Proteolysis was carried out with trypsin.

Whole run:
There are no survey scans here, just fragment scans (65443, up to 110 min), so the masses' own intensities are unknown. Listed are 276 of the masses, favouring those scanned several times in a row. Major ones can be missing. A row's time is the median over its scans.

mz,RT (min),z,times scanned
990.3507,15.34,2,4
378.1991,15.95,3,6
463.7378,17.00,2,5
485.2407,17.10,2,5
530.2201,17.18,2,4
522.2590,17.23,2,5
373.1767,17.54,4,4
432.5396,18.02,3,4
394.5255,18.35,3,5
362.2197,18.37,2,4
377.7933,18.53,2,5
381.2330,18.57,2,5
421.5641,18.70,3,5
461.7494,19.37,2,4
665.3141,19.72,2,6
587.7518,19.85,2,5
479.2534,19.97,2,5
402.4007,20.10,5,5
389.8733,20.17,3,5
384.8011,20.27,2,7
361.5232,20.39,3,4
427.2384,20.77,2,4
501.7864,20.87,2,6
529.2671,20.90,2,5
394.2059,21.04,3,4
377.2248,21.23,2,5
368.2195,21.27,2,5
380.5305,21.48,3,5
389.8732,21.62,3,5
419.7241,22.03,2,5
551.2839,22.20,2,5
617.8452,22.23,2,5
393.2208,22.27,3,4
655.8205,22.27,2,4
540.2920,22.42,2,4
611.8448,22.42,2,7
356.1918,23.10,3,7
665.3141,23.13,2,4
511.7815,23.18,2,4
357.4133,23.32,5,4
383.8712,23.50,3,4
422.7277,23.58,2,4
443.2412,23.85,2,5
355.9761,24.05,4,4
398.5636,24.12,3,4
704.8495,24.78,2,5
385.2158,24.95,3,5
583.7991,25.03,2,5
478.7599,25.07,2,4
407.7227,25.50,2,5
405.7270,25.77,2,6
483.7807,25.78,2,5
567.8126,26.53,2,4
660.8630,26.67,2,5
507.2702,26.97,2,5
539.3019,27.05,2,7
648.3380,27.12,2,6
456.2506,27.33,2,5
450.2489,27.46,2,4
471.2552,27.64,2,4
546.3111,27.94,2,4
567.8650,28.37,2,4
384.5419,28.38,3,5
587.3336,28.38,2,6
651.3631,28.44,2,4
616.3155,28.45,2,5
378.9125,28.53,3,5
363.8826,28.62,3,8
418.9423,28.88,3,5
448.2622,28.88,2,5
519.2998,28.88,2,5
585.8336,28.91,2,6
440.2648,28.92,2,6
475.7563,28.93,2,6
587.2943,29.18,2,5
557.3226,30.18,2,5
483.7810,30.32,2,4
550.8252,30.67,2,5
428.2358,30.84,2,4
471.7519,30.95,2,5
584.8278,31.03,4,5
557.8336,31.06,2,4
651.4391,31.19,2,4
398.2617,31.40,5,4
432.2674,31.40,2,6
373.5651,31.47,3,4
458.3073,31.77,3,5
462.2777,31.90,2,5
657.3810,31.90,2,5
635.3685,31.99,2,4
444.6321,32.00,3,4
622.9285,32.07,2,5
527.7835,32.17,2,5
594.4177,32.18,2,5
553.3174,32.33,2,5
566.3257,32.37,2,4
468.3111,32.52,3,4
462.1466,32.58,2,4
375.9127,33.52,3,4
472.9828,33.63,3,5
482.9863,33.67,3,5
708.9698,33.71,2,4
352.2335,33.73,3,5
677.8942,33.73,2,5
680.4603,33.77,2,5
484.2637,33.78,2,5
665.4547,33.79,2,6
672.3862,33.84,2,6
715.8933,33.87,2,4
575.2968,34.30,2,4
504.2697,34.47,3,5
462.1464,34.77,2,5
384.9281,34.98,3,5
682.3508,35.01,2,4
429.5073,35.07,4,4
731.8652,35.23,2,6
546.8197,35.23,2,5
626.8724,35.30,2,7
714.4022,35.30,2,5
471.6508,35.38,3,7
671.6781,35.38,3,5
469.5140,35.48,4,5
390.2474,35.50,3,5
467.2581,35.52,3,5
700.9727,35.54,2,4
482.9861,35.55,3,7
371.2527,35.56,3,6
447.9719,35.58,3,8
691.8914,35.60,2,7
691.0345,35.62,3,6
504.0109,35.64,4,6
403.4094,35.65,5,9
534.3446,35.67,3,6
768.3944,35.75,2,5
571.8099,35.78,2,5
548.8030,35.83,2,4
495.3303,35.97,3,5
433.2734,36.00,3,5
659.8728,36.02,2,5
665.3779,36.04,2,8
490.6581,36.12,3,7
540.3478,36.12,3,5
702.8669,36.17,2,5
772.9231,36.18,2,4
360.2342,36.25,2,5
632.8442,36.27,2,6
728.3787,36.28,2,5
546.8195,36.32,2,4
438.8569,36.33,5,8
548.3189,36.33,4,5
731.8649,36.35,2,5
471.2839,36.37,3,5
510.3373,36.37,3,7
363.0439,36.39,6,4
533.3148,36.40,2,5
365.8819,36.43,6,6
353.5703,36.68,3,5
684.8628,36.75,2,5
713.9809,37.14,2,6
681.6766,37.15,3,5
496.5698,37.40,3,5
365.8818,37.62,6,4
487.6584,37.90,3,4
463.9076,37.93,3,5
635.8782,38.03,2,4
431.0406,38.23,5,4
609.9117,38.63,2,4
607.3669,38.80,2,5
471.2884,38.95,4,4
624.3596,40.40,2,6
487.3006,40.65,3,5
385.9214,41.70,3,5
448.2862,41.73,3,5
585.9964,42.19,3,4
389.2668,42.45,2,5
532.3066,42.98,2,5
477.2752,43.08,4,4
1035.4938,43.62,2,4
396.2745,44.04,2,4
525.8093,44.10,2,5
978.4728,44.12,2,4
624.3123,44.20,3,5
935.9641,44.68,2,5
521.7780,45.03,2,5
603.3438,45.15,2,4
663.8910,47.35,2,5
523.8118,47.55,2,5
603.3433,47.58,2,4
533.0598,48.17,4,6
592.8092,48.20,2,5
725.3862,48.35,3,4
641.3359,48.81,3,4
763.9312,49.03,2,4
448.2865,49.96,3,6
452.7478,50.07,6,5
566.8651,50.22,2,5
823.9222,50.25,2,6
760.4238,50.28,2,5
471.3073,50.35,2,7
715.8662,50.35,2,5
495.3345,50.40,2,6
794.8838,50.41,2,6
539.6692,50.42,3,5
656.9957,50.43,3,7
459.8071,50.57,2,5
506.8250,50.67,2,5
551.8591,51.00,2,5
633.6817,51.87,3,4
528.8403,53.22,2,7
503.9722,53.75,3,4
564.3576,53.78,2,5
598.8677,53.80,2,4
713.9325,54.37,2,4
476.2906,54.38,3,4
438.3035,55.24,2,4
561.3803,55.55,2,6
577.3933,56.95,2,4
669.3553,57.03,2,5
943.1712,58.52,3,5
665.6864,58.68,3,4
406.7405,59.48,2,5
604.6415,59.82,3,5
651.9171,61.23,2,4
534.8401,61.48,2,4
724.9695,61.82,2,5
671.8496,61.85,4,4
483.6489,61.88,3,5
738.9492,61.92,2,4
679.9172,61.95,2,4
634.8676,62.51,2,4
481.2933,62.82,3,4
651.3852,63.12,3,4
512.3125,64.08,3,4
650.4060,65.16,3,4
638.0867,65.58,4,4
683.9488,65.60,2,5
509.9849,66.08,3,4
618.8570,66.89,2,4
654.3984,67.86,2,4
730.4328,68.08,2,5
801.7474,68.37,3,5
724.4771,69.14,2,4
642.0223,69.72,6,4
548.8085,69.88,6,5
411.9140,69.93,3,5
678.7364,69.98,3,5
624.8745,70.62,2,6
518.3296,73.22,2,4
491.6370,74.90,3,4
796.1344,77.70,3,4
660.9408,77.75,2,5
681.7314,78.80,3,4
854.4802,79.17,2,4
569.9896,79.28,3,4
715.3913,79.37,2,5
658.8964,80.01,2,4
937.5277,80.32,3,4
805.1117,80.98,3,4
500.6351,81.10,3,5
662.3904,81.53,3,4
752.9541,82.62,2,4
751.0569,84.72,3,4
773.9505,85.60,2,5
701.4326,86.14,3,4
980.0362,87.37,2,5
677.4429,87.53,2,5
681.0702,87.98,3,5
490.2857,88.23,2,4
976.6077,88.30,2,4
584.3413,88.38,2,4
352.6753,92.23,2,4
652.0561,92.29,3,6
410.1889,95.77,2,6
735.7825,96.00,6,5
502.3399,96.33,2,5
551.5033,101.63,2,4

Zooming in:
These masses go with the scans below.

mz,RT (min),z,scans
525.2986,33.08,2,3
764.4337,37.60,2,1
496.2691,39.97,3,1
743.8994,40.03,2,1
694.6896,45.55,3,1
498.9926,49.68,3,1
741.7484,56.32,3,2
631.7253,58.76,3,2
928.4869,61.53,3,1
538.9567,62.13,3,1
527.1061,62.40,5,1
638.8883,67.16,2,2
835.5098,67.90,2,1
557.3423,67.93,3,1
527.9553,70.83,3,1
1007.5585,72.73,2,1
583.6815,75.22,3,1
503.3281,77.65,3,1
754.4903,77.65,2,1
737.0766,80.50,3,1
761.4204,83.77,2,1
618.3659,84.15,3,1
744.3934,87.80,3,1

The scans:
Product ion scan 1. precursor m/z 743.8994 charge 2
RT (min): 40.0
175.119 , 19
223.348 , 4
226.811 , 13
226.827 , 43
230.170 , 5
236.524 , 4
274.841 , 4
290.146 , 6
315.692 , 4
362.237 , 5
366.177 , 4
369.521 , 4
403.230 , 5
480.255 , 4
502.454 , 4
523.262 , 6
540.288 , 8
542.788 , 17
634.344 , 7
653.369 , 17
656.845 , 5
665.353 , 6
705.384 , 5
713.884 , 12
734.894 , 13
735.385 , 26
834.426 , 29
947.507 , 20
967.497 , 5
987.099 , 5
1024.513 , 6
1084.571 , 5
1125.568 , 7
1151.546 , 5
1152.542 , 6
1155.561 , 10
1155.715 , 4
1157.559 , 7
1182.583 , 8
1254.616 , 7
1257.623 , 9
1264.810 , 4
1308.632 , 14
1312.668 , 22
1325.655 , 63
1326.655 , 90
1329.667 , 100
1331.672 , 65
Fragment assignments:
m/z 175.119: y1
m/z 290.146: y2
m/z 403.230: y3
m/z 540.288: y4
m/z 653.369: y5
m/z 967.497: y8
m/z 1024.513: y9
m/z 1125.568: y10
m/z 362.237: b1
m/z 634.344: b4
m/z 705.384: b5
m/z 834.426: b6
m/z 947.507: b7
m/z 1084.571: b8
m/z 542.788: b8 2+
m/z 1312.668: b10
m/z 656.845: b10 2+
m/z 523.262: y4-NH3
m/z 734.894: precursor-H2O 2+
m/z 735.385: precursor-NH3 2+
m/z 366.177: int(HLD)
Assignment: [TMTpro]-GTGNAEIHLDR, 99%

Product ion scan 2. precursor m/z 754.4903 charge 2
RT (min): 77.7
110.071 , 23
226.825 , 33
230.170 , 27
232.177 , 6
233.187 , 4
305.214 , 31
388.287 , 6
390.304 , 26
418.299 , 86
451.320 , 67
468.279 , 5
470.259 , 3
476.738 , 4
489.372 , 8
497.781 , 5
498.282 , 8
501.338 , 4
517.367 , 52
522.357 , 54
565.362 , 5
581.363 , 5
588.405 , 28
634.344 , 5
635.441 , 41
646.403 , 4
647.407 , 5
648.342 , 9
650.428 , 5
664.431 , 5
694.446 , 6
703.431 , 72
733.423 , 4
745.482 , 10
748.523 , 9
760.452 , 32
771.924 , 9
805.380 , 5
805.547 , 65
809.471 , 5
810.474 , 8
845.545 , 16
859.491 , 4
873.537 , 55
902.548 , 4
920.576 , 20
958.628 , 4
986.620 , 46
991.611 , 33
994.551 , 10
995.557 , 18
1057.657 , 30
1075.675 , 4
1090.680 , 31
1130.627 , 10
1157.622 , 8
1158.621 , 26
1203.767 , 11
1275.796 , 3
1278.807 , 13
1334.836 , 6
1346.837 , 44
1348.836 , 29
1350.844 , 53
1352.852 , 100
Fragment assignments:
m/z 451.320: y1
m/z 522.357: y2
m/z 635.441: y3
m/z 748.523: y4
m/z 805.547: y5
m/z 920.576: y6
m/z 991.611: y7
m/z 1090.680: y8
m/z 418.299: b1
m/z 517.367: b2
m/z 588.405: b3
m/z 703.431: b4
m/z 760.452: b5
m/z 873.537: b6
m/z 986.620: b7
m/z 1057.657: b8
m/z 390.304: a1
m/z 489.372: a2
m/z 845.545: a6
m/z 958.628: a7
m/z 745.482: precursor-H2O 2+
m/z 305.214: cleaved tag
Assignment: [TMTpro]-LVADGLLAK[TMTpro], 99%

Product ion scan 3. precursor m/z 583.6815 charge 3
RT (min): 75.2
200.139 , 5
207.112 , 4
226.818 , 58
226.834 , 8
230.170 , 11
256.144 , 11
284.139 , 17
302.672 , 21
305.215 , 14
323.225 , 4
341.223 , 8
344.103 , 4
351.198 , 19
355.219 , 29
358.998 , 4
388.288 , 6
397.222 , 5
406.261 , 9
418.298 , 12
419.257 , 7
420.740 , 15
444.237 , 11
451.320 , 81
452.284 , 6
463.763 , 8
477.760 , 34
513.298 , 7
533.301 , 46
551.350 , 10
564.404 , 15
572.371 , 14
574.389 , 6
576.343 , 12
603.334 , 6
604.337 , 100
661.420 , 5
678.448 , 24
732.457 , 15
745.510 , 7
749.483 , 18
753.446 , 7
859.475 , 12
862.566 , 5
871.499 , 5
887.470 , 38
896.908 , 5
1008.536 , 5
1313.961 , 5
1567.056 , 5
Fragment assignments:
m/z 451.320: y1
m/z 564.404: y2
m/z 678.448: y3
m/z 749.483: y4
m/z 862.566: y5
m/z 419.257: b1
m/z 533.301: b2
m/z 604.337: b3
m/z 887.470: b5
m/z 661.420: y3-NH3
m/z 732.457: y4-NH3
m/z 576.343: a3
m/z 859.475: a5
m/z 256.144: int(PW-CO)
m/z 284.139: int(PW)
m/z 397.222: int(PWL)
m/z 305.215: cleaved tag
Assignment: [TMTpro]-NNAPWLANIK[TMTpro], 99%

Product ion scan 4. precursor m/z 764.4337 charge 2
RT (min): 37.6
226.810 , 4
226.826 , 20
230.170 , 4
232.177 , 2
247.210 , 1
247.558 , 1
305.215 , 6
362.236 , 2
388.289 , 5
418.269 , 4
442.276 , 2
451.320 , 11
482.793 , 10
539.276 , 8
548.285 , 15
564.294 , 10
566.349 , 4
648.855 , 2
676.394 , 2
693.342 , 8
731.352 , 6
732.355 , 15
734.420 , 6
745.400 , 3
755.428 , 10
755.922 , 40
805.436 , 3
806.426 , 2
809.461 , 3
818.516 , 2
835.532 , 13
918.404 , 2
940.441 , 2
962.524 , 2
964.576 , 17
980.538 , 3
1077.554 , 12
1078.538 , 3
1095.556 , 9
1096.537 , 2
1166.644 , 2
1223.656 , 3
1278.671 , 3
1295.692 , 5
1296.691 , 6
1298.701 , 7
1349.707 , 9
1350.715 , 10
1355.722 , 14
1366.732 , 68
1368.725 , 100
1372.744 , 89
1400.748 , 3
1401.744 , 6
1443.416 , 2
Fragment assignments:
m/z 451.320: y1
m/z 566.349: y2
m/z 835.532: y4
m/z 418.269: y4 2+
m/z 964.576: y5
m/z 482.793: y5 2+
m/z 1166.644: y7
m/z 362.236: b1
m/z 564.294: b3
m/z 693.342: b4
m/z 806.426: b5
m/z 962.524: b6
m/z 1077.554: b7
m/z 539.276: b7 2+
m/z 818.516: y4-NH3
m/z 755.428: precursor-H2O 2+
m/z 755.922: precursor-NH3 2+
m/z 305.215: cleaved tag
Assignment: [TMTpro]-GSDELRDK[TMTpro], 99%

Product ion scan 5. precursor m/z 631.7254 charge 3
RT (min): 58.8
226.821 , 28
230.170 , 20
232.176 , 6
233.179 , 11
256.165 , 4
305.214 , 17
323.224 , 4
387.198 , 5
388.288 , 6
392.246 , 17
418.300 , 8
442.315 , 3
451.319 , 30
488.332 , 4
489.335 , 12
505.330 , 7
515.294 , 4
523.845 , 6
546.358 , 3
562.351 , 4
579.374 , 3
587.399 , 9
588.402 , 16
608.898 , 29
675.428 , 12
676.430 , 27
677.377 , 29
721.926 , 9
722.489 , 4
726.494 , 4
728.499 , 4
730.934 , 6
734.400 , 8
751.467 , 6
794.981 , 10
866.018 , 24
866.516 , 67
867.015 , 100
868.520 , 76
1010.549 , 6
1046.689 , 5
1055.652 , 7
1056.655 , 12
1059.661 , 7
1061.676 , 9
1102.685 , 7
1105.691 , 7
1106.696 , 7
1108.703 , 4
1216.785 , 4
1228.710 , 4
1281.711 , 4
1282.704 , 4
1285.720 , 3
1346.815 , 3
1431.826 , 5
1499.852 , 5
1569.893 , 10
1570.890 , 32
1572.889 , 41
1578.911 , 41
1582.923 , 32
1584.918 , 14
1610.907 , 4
Fragment assignments:
m/z 451.319: y1
m/z 442.315: y2 2+
m/z 1046.689: y3
m/z 523.845: y3 2+
m/z 1216.785: y5
m/z 608.898: y5 2+
m/z 751.467: y8 2+
m/z 392.246: b1
m/z 505.330: b2
m/z 562.351: b3
m/z 677.377: b4
m/z 734.400: b5
m/z 1010.549: b7
m/z 721.926: b8 2+
m/z 305.214: cleaved tag
Assignment: [TMTpro]-SLGDGLYK[TMTpro]K[TMTpro], 99%

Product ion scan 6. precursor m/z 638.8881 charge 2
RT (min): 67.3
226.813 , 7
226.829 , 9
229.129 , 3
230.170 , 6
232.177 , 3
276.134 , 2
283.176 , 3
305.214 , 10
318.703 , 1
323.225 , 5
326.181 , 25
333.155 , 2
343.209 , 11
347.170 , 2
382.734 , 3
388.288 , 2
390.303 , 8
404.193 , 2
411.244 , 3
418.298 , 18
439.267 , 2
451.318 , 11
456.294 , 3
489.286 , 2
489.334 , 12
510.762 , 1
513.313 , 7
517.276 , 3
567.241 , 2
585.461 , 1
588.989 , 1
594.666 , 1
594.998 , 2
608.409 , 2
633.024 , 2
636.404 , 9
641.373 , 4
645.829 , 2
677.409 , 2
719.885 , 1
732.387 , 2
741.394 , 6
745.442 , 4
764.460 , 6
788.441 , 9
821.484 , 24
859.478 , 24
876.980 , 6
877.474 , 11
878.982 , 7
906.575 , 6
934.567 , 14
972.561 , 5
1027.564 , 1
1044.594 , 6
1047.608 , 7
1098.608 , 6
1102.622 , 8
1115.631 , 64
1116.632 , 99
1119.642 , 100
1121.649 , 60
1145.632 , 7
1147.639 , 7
Fragment assignments:
m/z 343.209: y3
m/z 456.294: y4
m/z 513.313: y5
m/z 641.373: y6
m/z 788.441: y7
m/z 859.478: y8
m/z 418.298: b1
m/z 489.334: b2
m/z 636.404: b3
m/z 764.460: b4
m/z 821.484: b5
m/z 934.567: b6
m/z 229.129: y2-NH3
m/z 326.181: y3-NH3
m/z 439.267: y4-NH3
m/z 390.303: a1
m/z 608.409: a3
m/z 906.575: a6
m/z 333.155: int(FQG)
m/z 347.170: int(AFQ)
m/z 404.193: int(AFQG)
m/z 305.214: cleaved tag
Assignment: [TMTpro]-IAFQGLPAR, 99%

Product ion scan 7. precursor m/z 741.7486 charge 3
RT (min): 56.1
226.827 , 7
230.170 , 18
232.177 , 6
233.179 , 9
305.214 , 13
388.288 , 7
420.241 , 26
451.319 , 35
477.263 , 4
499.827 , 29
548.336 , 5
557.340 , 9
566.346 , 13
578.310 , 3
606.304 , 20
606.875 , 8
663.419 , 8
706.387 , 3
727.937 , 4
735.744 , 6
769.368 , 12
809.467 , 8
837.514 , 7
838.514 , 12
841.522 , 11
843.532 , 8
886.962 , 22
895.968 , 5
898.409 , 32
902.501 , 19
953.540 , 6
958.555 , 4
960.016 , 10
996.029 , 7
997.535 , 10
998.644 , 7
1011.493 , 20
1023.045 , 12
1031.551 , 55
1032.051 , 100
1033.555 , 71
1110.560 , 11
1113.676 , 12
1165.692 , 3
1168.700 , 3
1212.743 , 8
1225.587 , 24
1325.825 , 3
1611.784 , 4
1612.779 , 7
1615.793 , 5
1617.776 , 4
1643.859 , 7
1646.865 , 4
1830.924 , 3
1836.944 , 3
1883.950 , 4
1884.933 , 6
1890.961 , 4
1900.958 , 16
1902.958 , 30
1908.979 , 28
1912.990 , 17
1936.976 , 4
Fragment assignments:
m/z 451.319: y1
m/z 566.346: y2
m/z 998.644: y3
m/z 499.827: y3 2+
m/z 1113.676: y4
m/z 557.340: y4 2+
m/z 1212.743: y5
m/z 606.875: y5 2+
m/z 1325.825: y6
m/z 663.419: y6 2+
m/z 727.937: y7 2+
m/z 809.467: y8 2+
m/z 902.501: y10 2+
m/z 420.241: b1
m/z 477.263: b2
m/z 606.304: b3
m/z 769.368: b4
m/z 898.409: b5
m/z 1011.493: b6
m/z 1110.560: b7
m/z 1225.587: b8
m/z 886.962: b10 2+
m/z 548.336: y2-H2O
m/z 578.310: a3
m/z 735.744: precursor-H2O 3+
m/z 305.214: cleaved tag
Assignment: [TMTpro]-DGEYEIVDK[TMTpro]DK[TMTpro], 99%

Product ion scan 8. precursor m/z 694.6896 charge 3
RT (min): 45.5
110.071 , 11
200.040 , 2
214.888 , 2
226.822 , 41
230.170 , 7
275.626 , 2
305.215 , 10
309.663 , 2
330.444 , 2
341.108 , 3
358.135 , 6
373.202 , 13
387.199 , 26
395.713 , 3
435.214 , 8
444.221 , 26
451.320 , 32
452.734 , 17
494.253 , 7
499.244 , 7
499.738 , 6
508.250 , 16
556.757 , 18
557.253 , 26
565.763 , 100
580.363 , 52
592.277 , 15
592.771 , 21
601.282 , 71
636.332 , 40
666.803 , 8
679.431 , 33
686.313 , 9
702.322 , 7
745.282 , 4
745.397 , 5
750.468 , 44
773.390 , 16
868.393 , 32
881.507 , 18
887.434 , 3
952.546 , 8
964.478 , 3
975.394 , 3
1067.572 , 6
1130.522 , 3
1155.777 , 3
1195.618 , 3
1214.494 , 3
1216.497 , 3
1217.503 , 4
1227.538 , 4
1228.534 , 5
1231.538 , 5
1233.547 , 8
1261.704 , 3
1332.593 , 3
Fragment assignments:
m/z 451.320: y1
m/z 580.363: y2
m/z 679.431: y3
m/z 750.468: y4
m/z 881.507: y5
m/z 952.546: y6
m/z 1067.572: y7
m/z 636.332: b2
m/z 773.390: b3
m/z 387.199: b3 2+
m/z 887.434: b4
m/z 444.221: b4 2+
m/z 508.250: b5 2+
m/z 1130.522: b6
m/z 565.763: b6 2+
m/z 601.282: b7 2+
m/z 1332.593: b8
m/z 666.803: b8 2+
m/z 702.322: b9 2+
m/z 435.214: b4-H2O 2+
m/z 499.244: b5-H2O 2+
m/z 499.738: b5-NH3 2+
m/z 556.757: b6-H2O 2+
m/z 557.253: b6-NH3 2+
m/z 592.277: b7-H2O 2+
m/z 592.771: b7-NH3 2+
m/z 745.397: a3
m/z 358.135: int(NQD)
m/z 110.071: immonium H
m/z 305.215: cleaved tag
Assignment: [TMTpro]-W[Oxidation]EHNQDAMAVEK[TMTpro], 75% or something else, 25%

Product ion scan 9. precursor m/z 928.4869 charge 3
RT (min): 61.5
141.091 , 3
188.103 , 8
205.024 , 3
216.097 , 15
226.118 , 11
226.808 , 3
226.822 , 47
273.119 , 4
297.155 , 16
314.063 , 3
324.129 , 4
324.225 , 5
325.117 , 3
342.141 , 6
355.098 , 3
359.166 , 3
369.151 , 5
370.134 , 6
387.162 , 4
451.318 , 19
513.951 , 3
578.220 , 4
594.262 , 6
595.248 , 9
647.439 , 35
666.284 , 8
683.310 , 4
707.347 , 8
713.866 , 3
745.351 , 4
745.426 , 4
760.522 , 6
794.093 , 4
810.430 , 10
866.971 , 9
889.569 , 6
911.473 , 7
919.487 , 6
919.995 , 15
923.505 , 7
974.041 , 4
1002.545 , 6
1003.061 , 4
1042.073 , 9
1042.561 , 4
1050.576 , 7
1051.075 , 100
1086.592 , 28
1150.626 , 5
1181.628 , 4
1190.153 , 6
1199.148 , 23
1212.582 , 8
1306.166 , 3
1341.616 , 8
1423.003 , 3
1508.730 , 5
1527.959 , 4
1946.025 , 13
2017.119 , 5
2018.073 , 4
Fragment assignments:
m/z 451.318: y1
m/z 647.439: y3
m/z 324.225: y3 2+
m/z 760.522: y4
m/z 889.569: y5
m/z 810.430: y12 2+
m/z 866.971: y13 2+
m/z 923.505: y14 2+
m/z 974.041: y15 2+
m/z 1002.545: y16 2+
m/z 1051.075: y17 2+
m/z 1086.592: y18 2+
m/z 1150.626: y19 2+
m/z 1199.148: y20 2+
m/z 216.097: b2
m/z 273.119: b3
m/z 387.162: b4
m/z 683.310: b7
m/z 1042.073: y17-H2O 2+
m/z 1042.561: y17-NH3 2+
m/z 1190.153: y20-H2O 2+
m/z 369.151: b4-H2O
m/z 370.134: b4-NH3
m/z 594.262: b6-H2O
m/z 595.248: b6-NH3
m/z 666.284: b7-NH3
m/z 188.103: a2
m/z 359.166: a4
m/z 226.118: int(PQ)
m/z 297.155: int(PQA)
Assignment: NTGNPQAPGTLIGASRDEDELPVK[TMTpro], 99%

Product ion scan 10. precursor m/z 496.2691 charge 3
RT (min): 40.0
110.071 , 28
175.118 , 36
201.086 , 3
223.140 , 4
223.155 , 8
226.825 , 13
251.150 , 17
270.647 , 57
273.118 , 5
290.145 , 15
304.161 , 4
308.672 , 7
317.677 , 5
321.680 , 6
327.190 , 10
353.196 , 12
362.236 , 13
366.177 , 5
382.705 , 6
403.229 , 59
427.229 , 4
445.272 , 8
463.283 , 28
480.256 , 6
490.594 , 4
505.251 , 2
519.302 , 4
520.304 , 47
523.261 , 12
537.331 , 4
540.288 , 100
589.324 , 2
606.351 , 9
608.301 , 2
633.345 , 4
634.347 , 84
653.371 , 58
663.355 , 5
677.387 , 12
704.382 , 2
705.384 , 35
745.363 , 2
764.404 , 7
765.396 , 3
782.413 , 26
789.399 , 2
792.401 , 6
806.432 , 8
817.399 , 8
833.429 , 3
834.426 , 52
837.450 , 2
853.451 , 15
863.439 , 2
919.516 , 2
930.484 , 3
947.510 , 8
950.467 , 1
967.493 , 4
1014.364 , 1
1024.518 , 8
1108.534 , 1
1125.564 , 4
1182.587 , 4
Same neutral mass as scan 1, in a different charge state and at about the same time. Shared peaks include scan 1's y1, y2, y3, y4, y5, y8, y9 and y10.
Fragment assignments:
m/z 175.118: y1
m/z 290.145: y2
m/z 403.229: y3
m/z 540.288: y4
m/z 270.647: y4 2+
m/z 653.371: y5
m/z 327.190: y5 2+
m/z 782.413: y6
m/z 853.451: y7
m/z 427.229: y7 2+
m/z 967.493: y8
m/z 1024.518: y9
m/z 1125.564: y10
m/z 362.236: b1
m/z 463.283: b2
m/z 520.304: b3
m/z 634.347: b4
m/z 705.384: b5
m/z 834.426: b6
m/z 947.510: b7
m/z 273.118: y2-NH3
m/z 523.261: y4-NH3
m/z 764.404: y6-H2O
m/z 382.705: y6-H2O 2+
m/z 950.467: y8-NH3
m/z 1108.534: y10-NH3
m/z 445.272: b2-H2O
m/z 817.399: b6-NH3
m/z 930.484: b7-NH3
m/z 606.351: a4
m/z 677.387: a5
m/z 806.432: a6
m/z 919.516: a7
m/z 490.594: precursor-NH3 3+
m/z 201.086: int(AE)
m/z 223.155: int(IH-CO)
m/z 251.150: int(IH)
m/z 366.177: int(HLD)
m/z 110.071: immonium H
Assignment: [TMTpro]-GTGNAEIHLDR, 99%

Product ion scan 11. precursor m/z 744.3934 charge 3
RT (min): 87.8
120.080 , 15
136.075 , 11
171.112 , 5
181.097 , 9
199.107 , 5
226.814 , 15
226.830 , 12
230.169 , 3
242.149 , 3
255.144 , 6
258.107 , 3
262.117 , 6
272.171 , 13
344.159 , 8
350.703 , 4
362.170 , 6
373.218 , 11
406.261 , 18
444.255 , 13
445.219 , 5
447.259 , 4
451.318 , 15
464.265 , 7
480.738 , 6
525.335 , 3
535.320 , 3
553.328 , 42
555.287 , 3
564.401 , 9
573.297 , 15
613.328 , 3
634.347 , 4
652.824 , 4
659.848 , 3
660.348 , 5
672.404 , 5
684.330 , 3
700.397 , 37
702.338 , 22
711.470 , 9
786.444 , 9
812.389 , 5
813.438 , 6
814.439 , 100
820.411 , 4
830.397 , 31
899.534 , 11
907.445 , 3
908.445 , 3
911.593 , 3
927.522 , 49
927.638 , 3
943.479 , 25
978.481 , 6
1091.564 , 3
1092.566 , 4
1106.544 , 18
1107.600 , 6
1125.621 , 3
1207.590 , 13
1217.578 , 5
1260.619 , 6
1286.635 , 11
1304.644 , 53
Fragment assignments:
m/z 272.171: y2
m/z 373.218: y3
m/z 444.255: y4
m/z 573.297: y5
m/z 702.338: y6
m/z 830.397: y7
m/z 943.479: y8
m/z 1106.544: y9
m/z 1207.590: y10
m/z 1304.644: y11
m/z 652.824: y11 2+
m/z 406.261: b1
m/z 553.328: b2
m/z 700.397: b3
m/z 814.439: b4
m/z 927.522: b5
m/z 1125.621: b7
m/z 255.144: y2-NH3
m/z 555.287: y5-H2O
m/z 684.330: y6-H2O
m/z 812.389: y7-H2O
m/z 1286.635: y11-H2O
m/z 535.320: b2-H2O
m/z 525.335: a2
m/z 672.404: a3
m/z 786.444: a4
m/z 899.534: a5
m/z 171.112: int(PT-CO)
m/z 181.097: int(PT-H2O)
m/z 199.107: int(PT)
m/z 242.149: int(LQ)
m/z 258.107: int(QE)
m/z 262.117: int(FN)
m/z 344.159: int(PTY-H2O)
m/z 362.170: int(PTY)
m/z 120.080: immonium F
m/z 136.075: immonium Y
Assignment: [TMTpro]-TFFNLPTYLQEEATPR, 99%

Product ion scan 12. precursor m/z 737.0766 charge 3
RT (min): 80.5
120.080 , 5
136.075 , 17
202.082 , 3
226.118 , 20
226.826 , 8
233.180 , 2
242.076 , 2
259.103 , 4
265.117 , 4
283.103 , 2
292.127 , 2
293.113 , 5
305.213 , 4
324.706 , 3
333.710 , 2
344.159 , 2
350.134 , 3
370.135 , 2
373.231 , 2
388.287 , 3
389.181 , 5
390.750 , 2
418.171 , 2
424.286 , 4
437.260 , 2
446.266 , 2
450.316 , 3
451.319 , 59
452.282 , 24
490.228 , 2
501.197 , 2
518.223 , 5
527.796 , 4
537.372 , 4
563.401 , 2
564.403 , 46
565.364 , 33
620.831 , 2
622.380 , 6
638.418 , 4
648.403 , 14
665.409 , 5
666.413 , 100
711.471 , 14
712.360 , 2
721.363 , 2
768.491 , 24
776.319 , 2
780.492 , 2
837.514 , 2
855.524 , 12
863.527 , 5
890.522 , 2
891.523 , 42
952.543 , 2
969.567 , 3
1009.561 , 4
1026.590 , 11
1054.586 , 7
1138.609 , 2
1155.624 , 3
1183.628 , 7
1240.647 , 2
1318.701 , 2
Fragment assignments:
m/z 451.319: y1
m/z 564.403: y2
m/z 711.471: y3
m/z 768.491: y4
m/z 855.524: y5
m/z 969.567: y6
m/z 1026.590: y7
m/z 1155.624: y8
m/z 1318.701: y9
m/z 452.282: b1
m/z 565.364: b2
m/z 666.413: b3
m/z 891.523: b5
m/z 1054.586: b6
m/z 1183.628: b7
m/z 1240.647: b8
m/z 837.514: y5-H2O
m/z 952.543: y6-NH3
m/z 1009.561: y7-NH3
m/z 1138.609: y8-NH3
m/z 648.403: b3-H2O
m/z 424.286: a1
m/z 537.372: a2
m/z 638.418: a3
m/z 863.527: a5
m/z 202.082: int(NS)
m/z 226.118: int(PQ)
m/z 259.103: int(GNS)
m/z 265.117: int(YE-CO)
m/z 292.127: int(QY)
m/z 293.113: int(YE)
m/z 350.134: int(YEG)
m/z 389.181: int(PQY)
m/z 490.228: int(TPQY)
m/z 518.223: int(PQYE)
m/z 120.080: immonium F
m/z 136.075: immonium Y
m/z 305.213: cleaved tag
Assignment: [TMTpro]-FITPQYEGNSGFLK[TMTpro], 99%

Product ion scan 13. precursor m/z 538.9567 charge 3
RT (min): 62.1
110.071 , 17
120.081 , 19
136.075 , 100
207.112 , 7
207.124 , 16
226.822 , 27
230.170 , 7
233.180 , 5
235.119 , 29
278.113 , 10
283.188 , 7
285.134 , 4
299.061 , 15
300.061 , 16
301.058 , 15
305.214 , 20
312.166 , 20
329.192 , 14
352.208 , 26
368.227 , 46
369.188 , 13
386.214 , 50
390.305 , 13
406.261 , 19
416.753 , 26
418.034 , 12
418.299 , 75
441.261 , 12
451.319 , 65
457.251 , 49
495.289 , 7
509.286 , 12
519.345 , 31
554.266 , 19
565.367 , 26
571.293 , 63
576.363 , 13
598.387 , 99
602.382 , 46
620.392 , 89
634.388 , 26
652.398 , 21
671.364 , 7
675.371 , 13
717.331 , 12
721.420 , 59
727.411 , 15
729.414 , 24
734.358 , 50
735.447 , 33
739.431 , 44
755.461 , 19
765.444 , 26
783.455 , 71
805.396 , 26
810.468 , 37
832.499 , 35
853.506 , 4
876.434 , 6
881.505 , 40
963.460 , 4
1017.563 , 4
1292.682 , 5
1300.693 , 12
Fragment assignments:
m/z 329.192: y3
m/z 386.214: y4
m/z 457.251: y5
m/z 571.293: y6
m/z 734.358: y7
m/z 805.396: y8
m/z 876.434: y9
m/z 963.460: y10
m/z 418.299: b1
m/z 565.367: b2
m/z 652.398: b3
m/z 739.431: b4
m/z 810.468: b5
m/z 881.505: b6
m/z 312.166: y3-NH3
m/z 369.188: y4-NH3
m/z 554.266: y6-NH3
m/z 717.331: y7-NH3
m/z 634.388: b3-H2O
m/z 721.420: b4-H2O
m/z 390.305: a1
m/z 853.506: a6
m/z 278.113: int(YN)
m/z 120.081: immonium F
m/z 136.075: immonium Y
m/z 305.214: cleaved tag
Assignment: [TMTpro]-IFSSAAYNAGPGR, 99%
Another precursor seems to contribute: [TMTpro]-TLTYPHFK[TMTpro]/3 at m/z 538.99, with y1 451.319, b2 519.345, y2 598.387, b3 620.392, y3 735.447, b4 783.455, y4 832.499, b6 1017.563

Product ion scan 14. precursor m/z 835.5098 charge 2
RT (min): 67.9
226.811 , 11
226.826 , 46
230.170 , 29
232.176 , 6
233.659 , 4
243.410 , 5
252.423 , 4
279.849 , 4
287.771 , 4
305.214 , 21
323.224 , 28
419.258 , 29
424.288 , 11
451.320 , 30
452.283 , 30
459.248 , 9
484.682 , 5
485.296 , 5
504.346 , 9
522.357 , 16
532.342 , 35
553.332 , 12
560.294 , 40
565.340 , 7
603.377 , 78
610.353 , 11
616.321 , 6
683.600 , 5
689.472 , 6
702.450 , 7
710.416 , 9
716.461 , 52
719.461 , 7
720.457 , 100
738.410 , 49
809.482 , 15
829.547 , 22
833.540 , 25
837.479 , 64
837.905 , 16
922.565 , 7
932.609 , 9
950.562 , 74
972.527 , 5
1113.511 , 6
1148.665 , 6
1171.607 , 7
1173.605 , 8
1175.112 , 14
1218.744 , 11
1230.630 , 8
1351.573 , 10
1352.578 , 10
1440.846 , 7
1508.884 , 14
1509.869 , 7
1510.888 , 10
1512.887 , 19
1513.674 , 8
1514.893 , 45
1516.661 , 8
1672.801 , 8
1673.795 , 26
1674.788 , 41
Fragment assignments:
m/z 451.320: y1
m/z 522.357: y2
m/z 720.457: y4
m/z 833.540: y5
m/z 932.609: y6
m/z 1218.744: y9
m/z 452.283: b1
m/z 553.332: b2
m/z 610.353: b3
m/z 738.410: b4
m/z 837.479: b5
m/z 950.562: b6
m/z 1148.665: b8
m/z 504.346: y2-H2O
m/z 702.450: y4-H2O
m/z 424.288: a1
m/z 710.416: a4
m/z 809.482: a5
m/z 922.565: a6
m/z 305.214: cleaved tag
Assignment: [TMTpro]-FTGQVLPTAK[TMTpro], 99%

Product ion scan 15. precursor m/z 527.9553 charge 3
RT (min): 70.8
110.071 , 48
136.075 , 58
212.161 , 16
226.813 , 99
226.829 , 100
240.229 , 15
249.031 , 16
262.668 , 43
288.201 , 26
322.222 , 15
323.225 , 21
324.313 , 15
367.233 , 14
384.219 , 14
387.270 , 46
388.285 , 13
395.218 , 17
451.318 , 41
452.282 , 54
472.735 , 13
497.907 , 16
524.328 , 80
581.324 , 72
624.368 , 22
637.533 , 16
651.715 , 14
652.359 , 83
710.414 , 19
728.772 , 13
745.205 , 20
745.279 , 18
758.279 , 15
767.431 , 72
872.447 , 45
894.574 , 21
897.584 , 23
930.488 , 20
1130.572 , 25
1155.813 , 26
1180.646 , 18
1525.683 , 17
Fragment assignments:
m/z 288.201: y2
m/z 387.270: y3
m/z 524.328: y4
m/z 262.668: y4 2+
m/z 710.414: y5
m/z 767.431: y6
m/z 384.219: y6 2+
m/z 930.488: y7
m/z 1130.572: y9
m/z 452.282: b1
m/z 581.324: b2
m/z 652.359: b3
m/z 872.447: b5
m/z 624.368: a3
m/z 110.071: immonium H
m/z 136.075: immonium Y
Assignment: [TMTpro]-FEAYGWHVIR, 99%

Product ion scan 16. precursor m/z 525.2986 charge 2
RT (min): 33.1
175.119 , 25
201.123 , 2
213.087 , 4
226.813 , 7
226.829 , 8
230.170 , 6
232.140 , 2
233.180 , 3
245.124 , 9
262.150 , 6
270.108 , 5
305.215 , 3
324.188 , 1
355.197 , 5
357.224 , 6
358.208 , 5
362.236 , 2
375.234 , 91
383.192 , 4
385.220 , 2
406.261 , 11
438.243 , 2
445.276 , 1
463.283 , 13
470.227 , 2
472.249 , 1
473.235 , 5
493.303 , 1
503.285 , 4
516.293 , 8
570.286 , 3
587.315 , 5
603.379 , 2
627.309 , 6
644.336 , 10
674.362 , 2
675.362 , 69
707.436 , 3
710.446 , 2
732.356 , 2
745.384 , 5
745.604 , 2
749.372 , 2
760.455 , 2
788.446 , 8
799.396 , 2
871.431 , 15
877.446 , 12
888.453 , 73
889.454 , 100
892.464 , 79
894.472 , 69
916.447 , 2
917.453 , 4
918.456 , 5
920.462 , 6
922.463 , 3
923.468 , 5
Fragment assignments:
m/z 175.119: y1
m/z 262.150: y2
m/z 375.234: y3
m/z 587.315: y5
m/z 644.336: y6
m/z 406.261: b1
m/z 463.283: b2
m/z 675.362: b4
m/z 788.446: b5
m/z 245.124: y2-NH3
m/z 357.224: y3-H2O
m/z 358.208: y3-NH3
m/z 472.249: y4-H2O
m/z 473.235: y4-NH3
m/z 570.286: y5-NH3
m/z 627.309: y6-NH3
m/z 445.276: b2-H2O
m/z 760.455: a5
m/z 516.293: precursor-H2O 2+
m/z 270.108: int(GPD)
m/z 383.192: int(GPDI)
m/z 305.215: cleaved tag
Assignment: [TMTpro]-TGPDISR, 60% or [TMTpro]-TGPDLSR, 35%
Mass alone cannot separate the I and L versions.

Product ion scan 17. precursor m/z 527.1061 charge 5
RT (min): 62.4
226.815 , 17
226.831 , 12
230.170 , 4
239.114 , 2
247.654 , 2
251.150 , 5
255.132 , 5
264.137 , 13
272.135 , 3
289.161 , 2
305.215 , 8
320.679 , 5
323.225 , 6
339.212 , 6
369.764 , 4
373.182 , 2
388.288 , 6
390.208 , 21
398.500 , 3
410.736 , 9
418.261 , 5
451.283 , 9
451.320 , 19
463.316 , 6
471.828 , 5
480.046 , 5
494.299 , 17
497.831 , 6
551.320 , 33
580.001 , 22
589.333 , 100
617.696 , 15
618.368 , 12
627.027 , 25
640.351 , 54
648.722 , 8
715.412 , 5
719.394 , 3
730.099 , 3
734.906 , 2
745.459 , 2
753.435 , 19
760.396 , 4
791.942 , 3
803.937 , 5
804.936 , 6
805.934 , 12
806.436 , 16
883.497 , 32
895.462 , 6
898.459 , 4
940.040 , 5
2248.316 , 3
Fragment assignments:
m/z 289.161: y2
m/z 390.208: y3
m/z 264.137: y4 2+
m/z 640.351: y5
m/z 320.679: y5 2+
m/z 753.435: y6
m/z 410.736: b4 2+
m/z 418.261: b5 3+
m/z 451.283: b6 3+
m/z 494.299: b7 3+
m/z 551.320: b9 3+
m/z 883.497: b10 2+
m/z 589.333: b10 3+
m/z 940.040: b11 2+
m/z 627.027: b11 3+
m/z 272.135: y2-NH3
m/z 373.182: y3-NH3
m/z 255.132: y4-H2O 2+
m/z 618.368: b5-NH3 2+
m/z 239.114: int(HT)
m/z 251.150: int(LH)
m/z 305.215: cleaved tag
Assignment: [TMTpro]-RLMDK[TMTpro]VENGNIILHTNR, 99%

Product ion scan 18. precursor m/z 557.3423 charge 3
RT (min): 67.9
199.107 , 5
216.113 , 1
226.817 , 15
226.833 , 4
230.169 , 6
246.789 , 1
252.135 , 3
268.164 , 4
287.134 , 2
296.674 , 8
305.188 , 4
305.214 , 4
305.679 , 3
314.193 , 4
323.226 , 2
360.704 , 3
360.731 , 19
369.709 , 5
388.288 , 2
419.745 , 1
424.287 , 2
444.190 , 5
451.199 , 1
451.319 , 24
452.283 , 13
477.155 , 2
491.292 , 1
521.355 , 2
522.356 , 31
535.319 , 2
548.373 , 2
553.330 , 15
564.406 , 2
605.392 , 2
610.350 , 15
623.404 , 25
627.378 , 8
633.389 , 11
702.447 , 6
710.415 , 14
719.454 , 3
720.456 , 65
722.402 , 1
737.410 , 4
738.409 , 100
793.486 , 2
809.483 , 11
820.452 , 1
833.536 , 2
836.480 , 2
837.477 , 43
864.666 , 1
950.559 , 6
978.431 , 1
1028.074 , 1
The same neutral mass as scan 14, at another charge and at about the same time. The peaks in common include scan 14's b3, b4, b5, b6, y1, y2, y4 and y5.
Fragment assignments:
m/z 451.319: y1
m/z 522.356: y2
m/z 623.404: y3
m/z 720.456: y4
m/z 360.731: y4 2+
m/z 833.536: y5
m/z 452.283: b1
m/z 553.330: b2
m/z 610.350: b3
m/z 738.409: b4
m/z 837.477: b5
m/z 950.559: b6
m/z 605.392: y3-H2O
m/z 702.447: y4-H2O
m/z 535.319: b2-H2O
m/z 820.452: b5-NH3
m/z 424.287: a1
m/z 710.415: a4
m/z 809.483: a5
m/z 199.107: int(PT)
m/z 287.134: int(TGQ)
m/z 305.214: cleaved tag
Assignment: [TMTpro]-FTGQVLPTAK[TMTpro], 99%

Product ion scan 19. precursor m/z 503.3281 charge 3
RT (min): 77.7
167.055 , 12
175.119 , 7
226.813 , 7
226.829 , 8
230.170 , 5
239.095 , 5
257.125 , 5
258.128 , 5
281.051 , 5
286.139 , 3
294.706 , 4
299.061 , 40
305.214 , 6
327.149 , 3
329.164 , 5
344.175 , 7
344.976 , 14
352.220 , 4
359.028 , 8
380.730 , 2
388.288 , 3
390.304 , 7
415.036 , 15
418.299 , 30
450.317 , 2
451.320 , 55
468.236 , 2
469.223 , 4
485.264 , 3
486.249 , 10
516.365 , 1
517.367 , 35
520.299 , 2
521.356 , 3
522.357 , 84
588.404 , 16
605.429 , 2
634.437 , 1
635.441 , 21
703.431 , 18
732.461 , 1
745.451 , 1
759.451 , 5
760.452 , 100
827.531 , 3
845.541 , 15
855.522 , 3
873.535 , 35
The same neutral mass as scan 2, at another charge and at about the same time. Shared peaks include that scan's b2, b3, b4, b5, b6, y1, y2 and y3.
Fragment assignments:
m/z 451.320: y1
m/z 522.357: y2
m/z 635.441: y3
m/z 418.299: b1
m/z 517.367: b2
m/z 588.404: b3
m/z 703.431: b4
m/z 760.452: b5
m/z 873.535: b6
m/z 855.522: b6-H2O
m/z 390.304: a1
m/z 732.461: a5
m/z 845.541: a6
m/z 286.139: int(VAD)
m/z 305.214: cleaved tag
Assignment: [TMTpro]-LVADGLLAK[TMTpro], 99%

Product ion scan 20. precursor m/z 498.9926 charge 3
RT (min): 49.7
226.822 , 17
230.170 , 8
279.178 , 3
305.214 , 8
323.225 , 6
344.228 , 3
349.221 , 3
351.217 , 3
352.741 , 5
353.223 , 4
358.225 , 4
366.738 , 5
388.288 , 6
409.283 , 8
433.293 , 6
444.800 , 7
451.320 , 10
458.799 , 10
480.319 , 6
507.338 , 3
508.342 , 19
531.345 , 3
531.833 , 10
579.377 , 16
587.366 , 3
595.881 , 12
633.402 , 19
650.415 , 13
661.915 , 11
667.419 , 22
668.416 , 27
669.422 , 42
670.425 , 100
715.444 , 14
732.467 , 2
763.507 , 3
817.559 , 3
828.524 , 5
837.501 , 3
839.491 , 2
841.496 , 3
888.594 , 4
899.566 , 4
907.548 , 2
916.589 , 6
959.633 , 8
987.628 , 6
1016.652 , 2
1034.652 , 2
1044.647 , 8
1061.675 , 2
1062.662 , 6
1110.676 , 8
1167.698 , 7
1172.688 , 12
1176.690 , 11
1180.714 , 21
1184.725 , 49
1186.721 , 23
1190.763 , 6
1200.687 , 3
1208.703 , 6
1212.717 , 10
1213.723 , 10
Fragment assignments:
m/z 451.320: y1
m/z 508.342: y2
m/z 579.377: y3
m/z 650.415: y4
m/z 1034.652: y8
m/z 732.467: b4
m/z 366.738: b4 2+
m/z 916.589: b6
m/z 458.799: b6 2+
m/z 987.628: b7
m/z 1044.647: b8
m/z 715.444: b4-NH3
m/z 358.225: b4-NH3 2+
m/z 828.524: b5-NH3
m/z 899.566: b6-NH3
m/z 888.594: a6
m/z 959.633: a7
m/z 1016.652: a8
m/z 305.214: cleaved tag
Assignment: [TMTpro]-RLGTLAAGK[TMTpro], 99%

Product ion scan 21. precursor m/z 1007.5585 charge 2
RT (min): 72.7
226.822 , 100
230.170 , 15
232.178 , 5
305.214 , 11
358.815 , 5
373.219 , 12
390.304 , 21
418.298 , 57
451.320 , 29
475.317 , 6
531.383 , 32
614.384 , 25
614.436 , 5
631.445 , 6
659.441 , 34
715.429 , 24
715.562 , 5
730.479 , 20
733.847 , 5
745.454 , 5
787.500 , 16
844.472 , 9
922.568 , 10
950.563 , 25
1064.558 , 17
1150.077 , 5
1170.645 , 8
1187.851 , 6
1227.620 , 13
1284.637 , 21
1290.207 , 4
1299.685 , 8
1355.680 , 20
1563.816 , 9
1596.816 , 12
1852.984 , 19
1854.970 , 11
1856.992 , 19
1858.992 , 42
Fragment assignments:
m/z 451.320: y1
m/z 614.384: y2
m/z 715.429: y3
m/z 844.472: y4
m/z 1064.558: y6
m/z 1227.620: y7
m/z 1284.637: y8
m/z 1355.680: y9
m/z 1596.816: y11
m/z 418.298: b1
m/z 531.383: b2
m/z 659.441: b3
m/z 730.479: b4
m/z 787.500: b5
m/z 950.563: b6
m/z 1170.645: b8
m/z 1299.685: b9
m/z 390.304: a1
m/z 631.445: a3
m/z 922.568: a6
m/z 305.214: cleaved tag
Assignment: [TMTpro]-LLQAGYGYETYK[TMTpro], 99%

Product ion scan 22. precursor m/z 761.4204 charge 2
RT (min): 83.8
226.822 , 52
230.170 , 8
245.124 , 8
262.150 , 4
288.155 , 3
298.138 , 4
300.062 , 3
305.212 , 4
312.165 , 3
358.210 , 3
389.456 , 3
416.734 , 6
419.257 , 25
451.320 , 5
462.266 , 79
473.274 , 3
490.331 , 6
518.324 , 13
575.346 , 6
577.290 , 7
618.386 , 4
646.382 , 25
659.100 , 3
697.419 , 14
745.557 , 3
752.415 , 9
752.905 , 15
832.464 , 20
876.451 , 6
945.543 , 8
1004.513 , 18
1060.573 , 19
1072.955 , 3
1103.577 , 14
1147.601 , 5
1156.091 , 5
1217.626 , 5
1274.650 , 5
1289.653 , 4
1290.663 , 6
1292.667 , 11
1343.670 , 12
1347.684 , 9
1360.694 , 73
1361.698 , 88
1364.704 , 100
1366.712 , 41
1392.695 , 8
Fragment assignments:
m/z 262.150: y2
m/z 462.266: y4
m/z 577.290: y5
m/z 876.451: y7
m/z 1004.513: y9
m/z 1103.577: y10
m/z 419.257: b1
m/z 518.324: b2
m/z 575.346: b3
m/z 646.382: b4
m/z 832.464: b5
m/z 945.543: b6
m/z 1060.573: b7
m/z 1147.601: b8
m/z 245.124: y2-NH3
m/z 358.210: y3-NH3
m/z 490.331: a2
m/z 618.386: a4
m/z 752.415: precursor-H2O 2+
m/z 752.905: precursor-NH3 2+
m/z 288.155: int(SLS)
m/z 305.212: cleaved tag
Assignment: [TMTpro]-NVGAWLDSLSR, 99%

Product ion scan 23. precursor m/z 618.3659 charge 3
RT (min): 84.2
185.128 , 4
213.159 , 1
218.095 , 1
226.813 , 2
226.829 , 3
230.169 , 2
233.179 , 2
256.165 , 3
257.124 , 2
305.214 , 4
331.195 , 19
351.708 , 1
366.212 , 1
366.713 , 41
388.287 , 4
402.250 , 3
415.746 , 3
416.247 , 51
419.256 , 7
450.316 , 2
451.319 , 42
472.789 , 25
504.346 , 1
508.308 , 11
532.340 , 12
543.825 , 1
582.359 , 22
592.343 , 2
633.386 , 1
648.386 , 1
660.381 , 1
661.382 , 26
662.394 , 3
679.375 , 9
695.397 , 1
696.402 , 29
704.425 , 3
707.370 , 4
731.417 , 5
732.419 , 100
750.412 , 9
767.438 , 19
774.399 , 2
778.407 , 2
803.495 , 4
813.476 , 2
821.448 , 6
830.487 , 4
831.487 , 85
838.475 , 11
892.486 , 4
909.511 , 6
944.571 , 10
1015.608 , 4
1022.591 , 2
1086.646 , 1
Fragment assignments:
m/z 451.319: y1
m/z 582.359: y2
m/z 696.402: y3
m/z 767.438: y4
m/z 838.475: y5
m/z 909.511: y6
m/z 1022.591: y7
m/z 419.256: b1
m/z 532.340: b2
m/z 661.382: b3
m/z 732.419: b4
m/z 831.487: b5
m/z 944.571: b6
m/z 1015.608: b7
m/z 1086.646: b8
m/z 679.375: y3-NH3
m/z 750.412: y4-NH3
m/z 821.448: y5-NH3
m/z 892.486: y6-NH3
m/z 813.476: b5-H2O
m/z 504.346: a2
m/z 633.386: a3
m/z 704.425: a4
m/z 803.495: a5
m/z 185.128: int(LA)
m/z 213.159: int(VL)
m/z 256.165: int(LAA)
m/z 257.124: int(AAN)
m/z 305.214: cleaved tag
Assignment: [TMTpro]-NIEAVLAAANMK[TMTpro], 99%

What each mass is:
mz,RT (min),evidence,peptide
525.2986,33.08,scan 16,[TMTpro]-TGPDISR (I or L uncertain)
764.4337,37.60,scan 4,[TMTpro]-GSDELRDK[TMTpro]
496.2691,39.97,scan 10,[TMTpro]-GTGNAEIHLDR
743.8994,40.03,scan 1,[TMTpro]-GTGNAEIHLDR
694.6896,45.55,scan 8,[TMTpro]-W[Oxidation]EHNQDAMAVEK[TMTpro] (uncertain)
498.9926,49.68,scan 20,[TMTpro]-RLGTLAAGK[TMTpro]
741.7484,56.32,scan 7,[TMTpro]-DGEYEIVDK[TMTpro]DK[TMTpro]
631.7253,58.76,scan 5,[TMTpro]-SLGDGLYK[TMTpro]K[TMTpro]
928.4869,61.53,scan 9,NTGNPQAPGTLIGASRDEDELPVK[TMTpro]
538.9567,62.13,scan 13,[TMTpro]-IFSSAAYNAGPGR
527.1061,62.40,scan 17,[TMTpro]-RLMDK[TMTpro]VENGNIILHTNR
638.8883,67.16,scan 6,[TMTpro]-IAFQGLPAR
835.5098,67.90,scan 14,[TMTpro]-FTGQVLPTAK[TMTpro]
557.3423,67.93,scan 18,[TMTpro]-FTGQVLPTAK[TMTpro]
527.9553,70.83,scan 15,[TMTpro]-FEAYGWHVIR
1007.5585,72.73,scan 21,[TMTpro]-LLQAGYGYETYK[TMTpro]
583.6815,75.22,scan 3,[TMTpro]-NNAPWLANIK[TMTpro]
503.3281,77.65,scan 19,[TMTpro]-LVADGLLAK[TMTpro]
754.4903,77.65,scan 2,[TMTpro]-LVADGLLAK[TMTpro]
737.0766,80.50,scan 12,[TMTpro]-FITPQYEGNSGFLK[TMTpro]
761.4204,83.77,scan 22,[TMTpro]-NVGAWLDSLSR
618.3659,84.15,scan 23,[TMTpro]-NIEAVLAAANMK[TMTpro]
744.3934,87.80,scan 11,[TMTpro]-TFFNLPTYLQEEATPR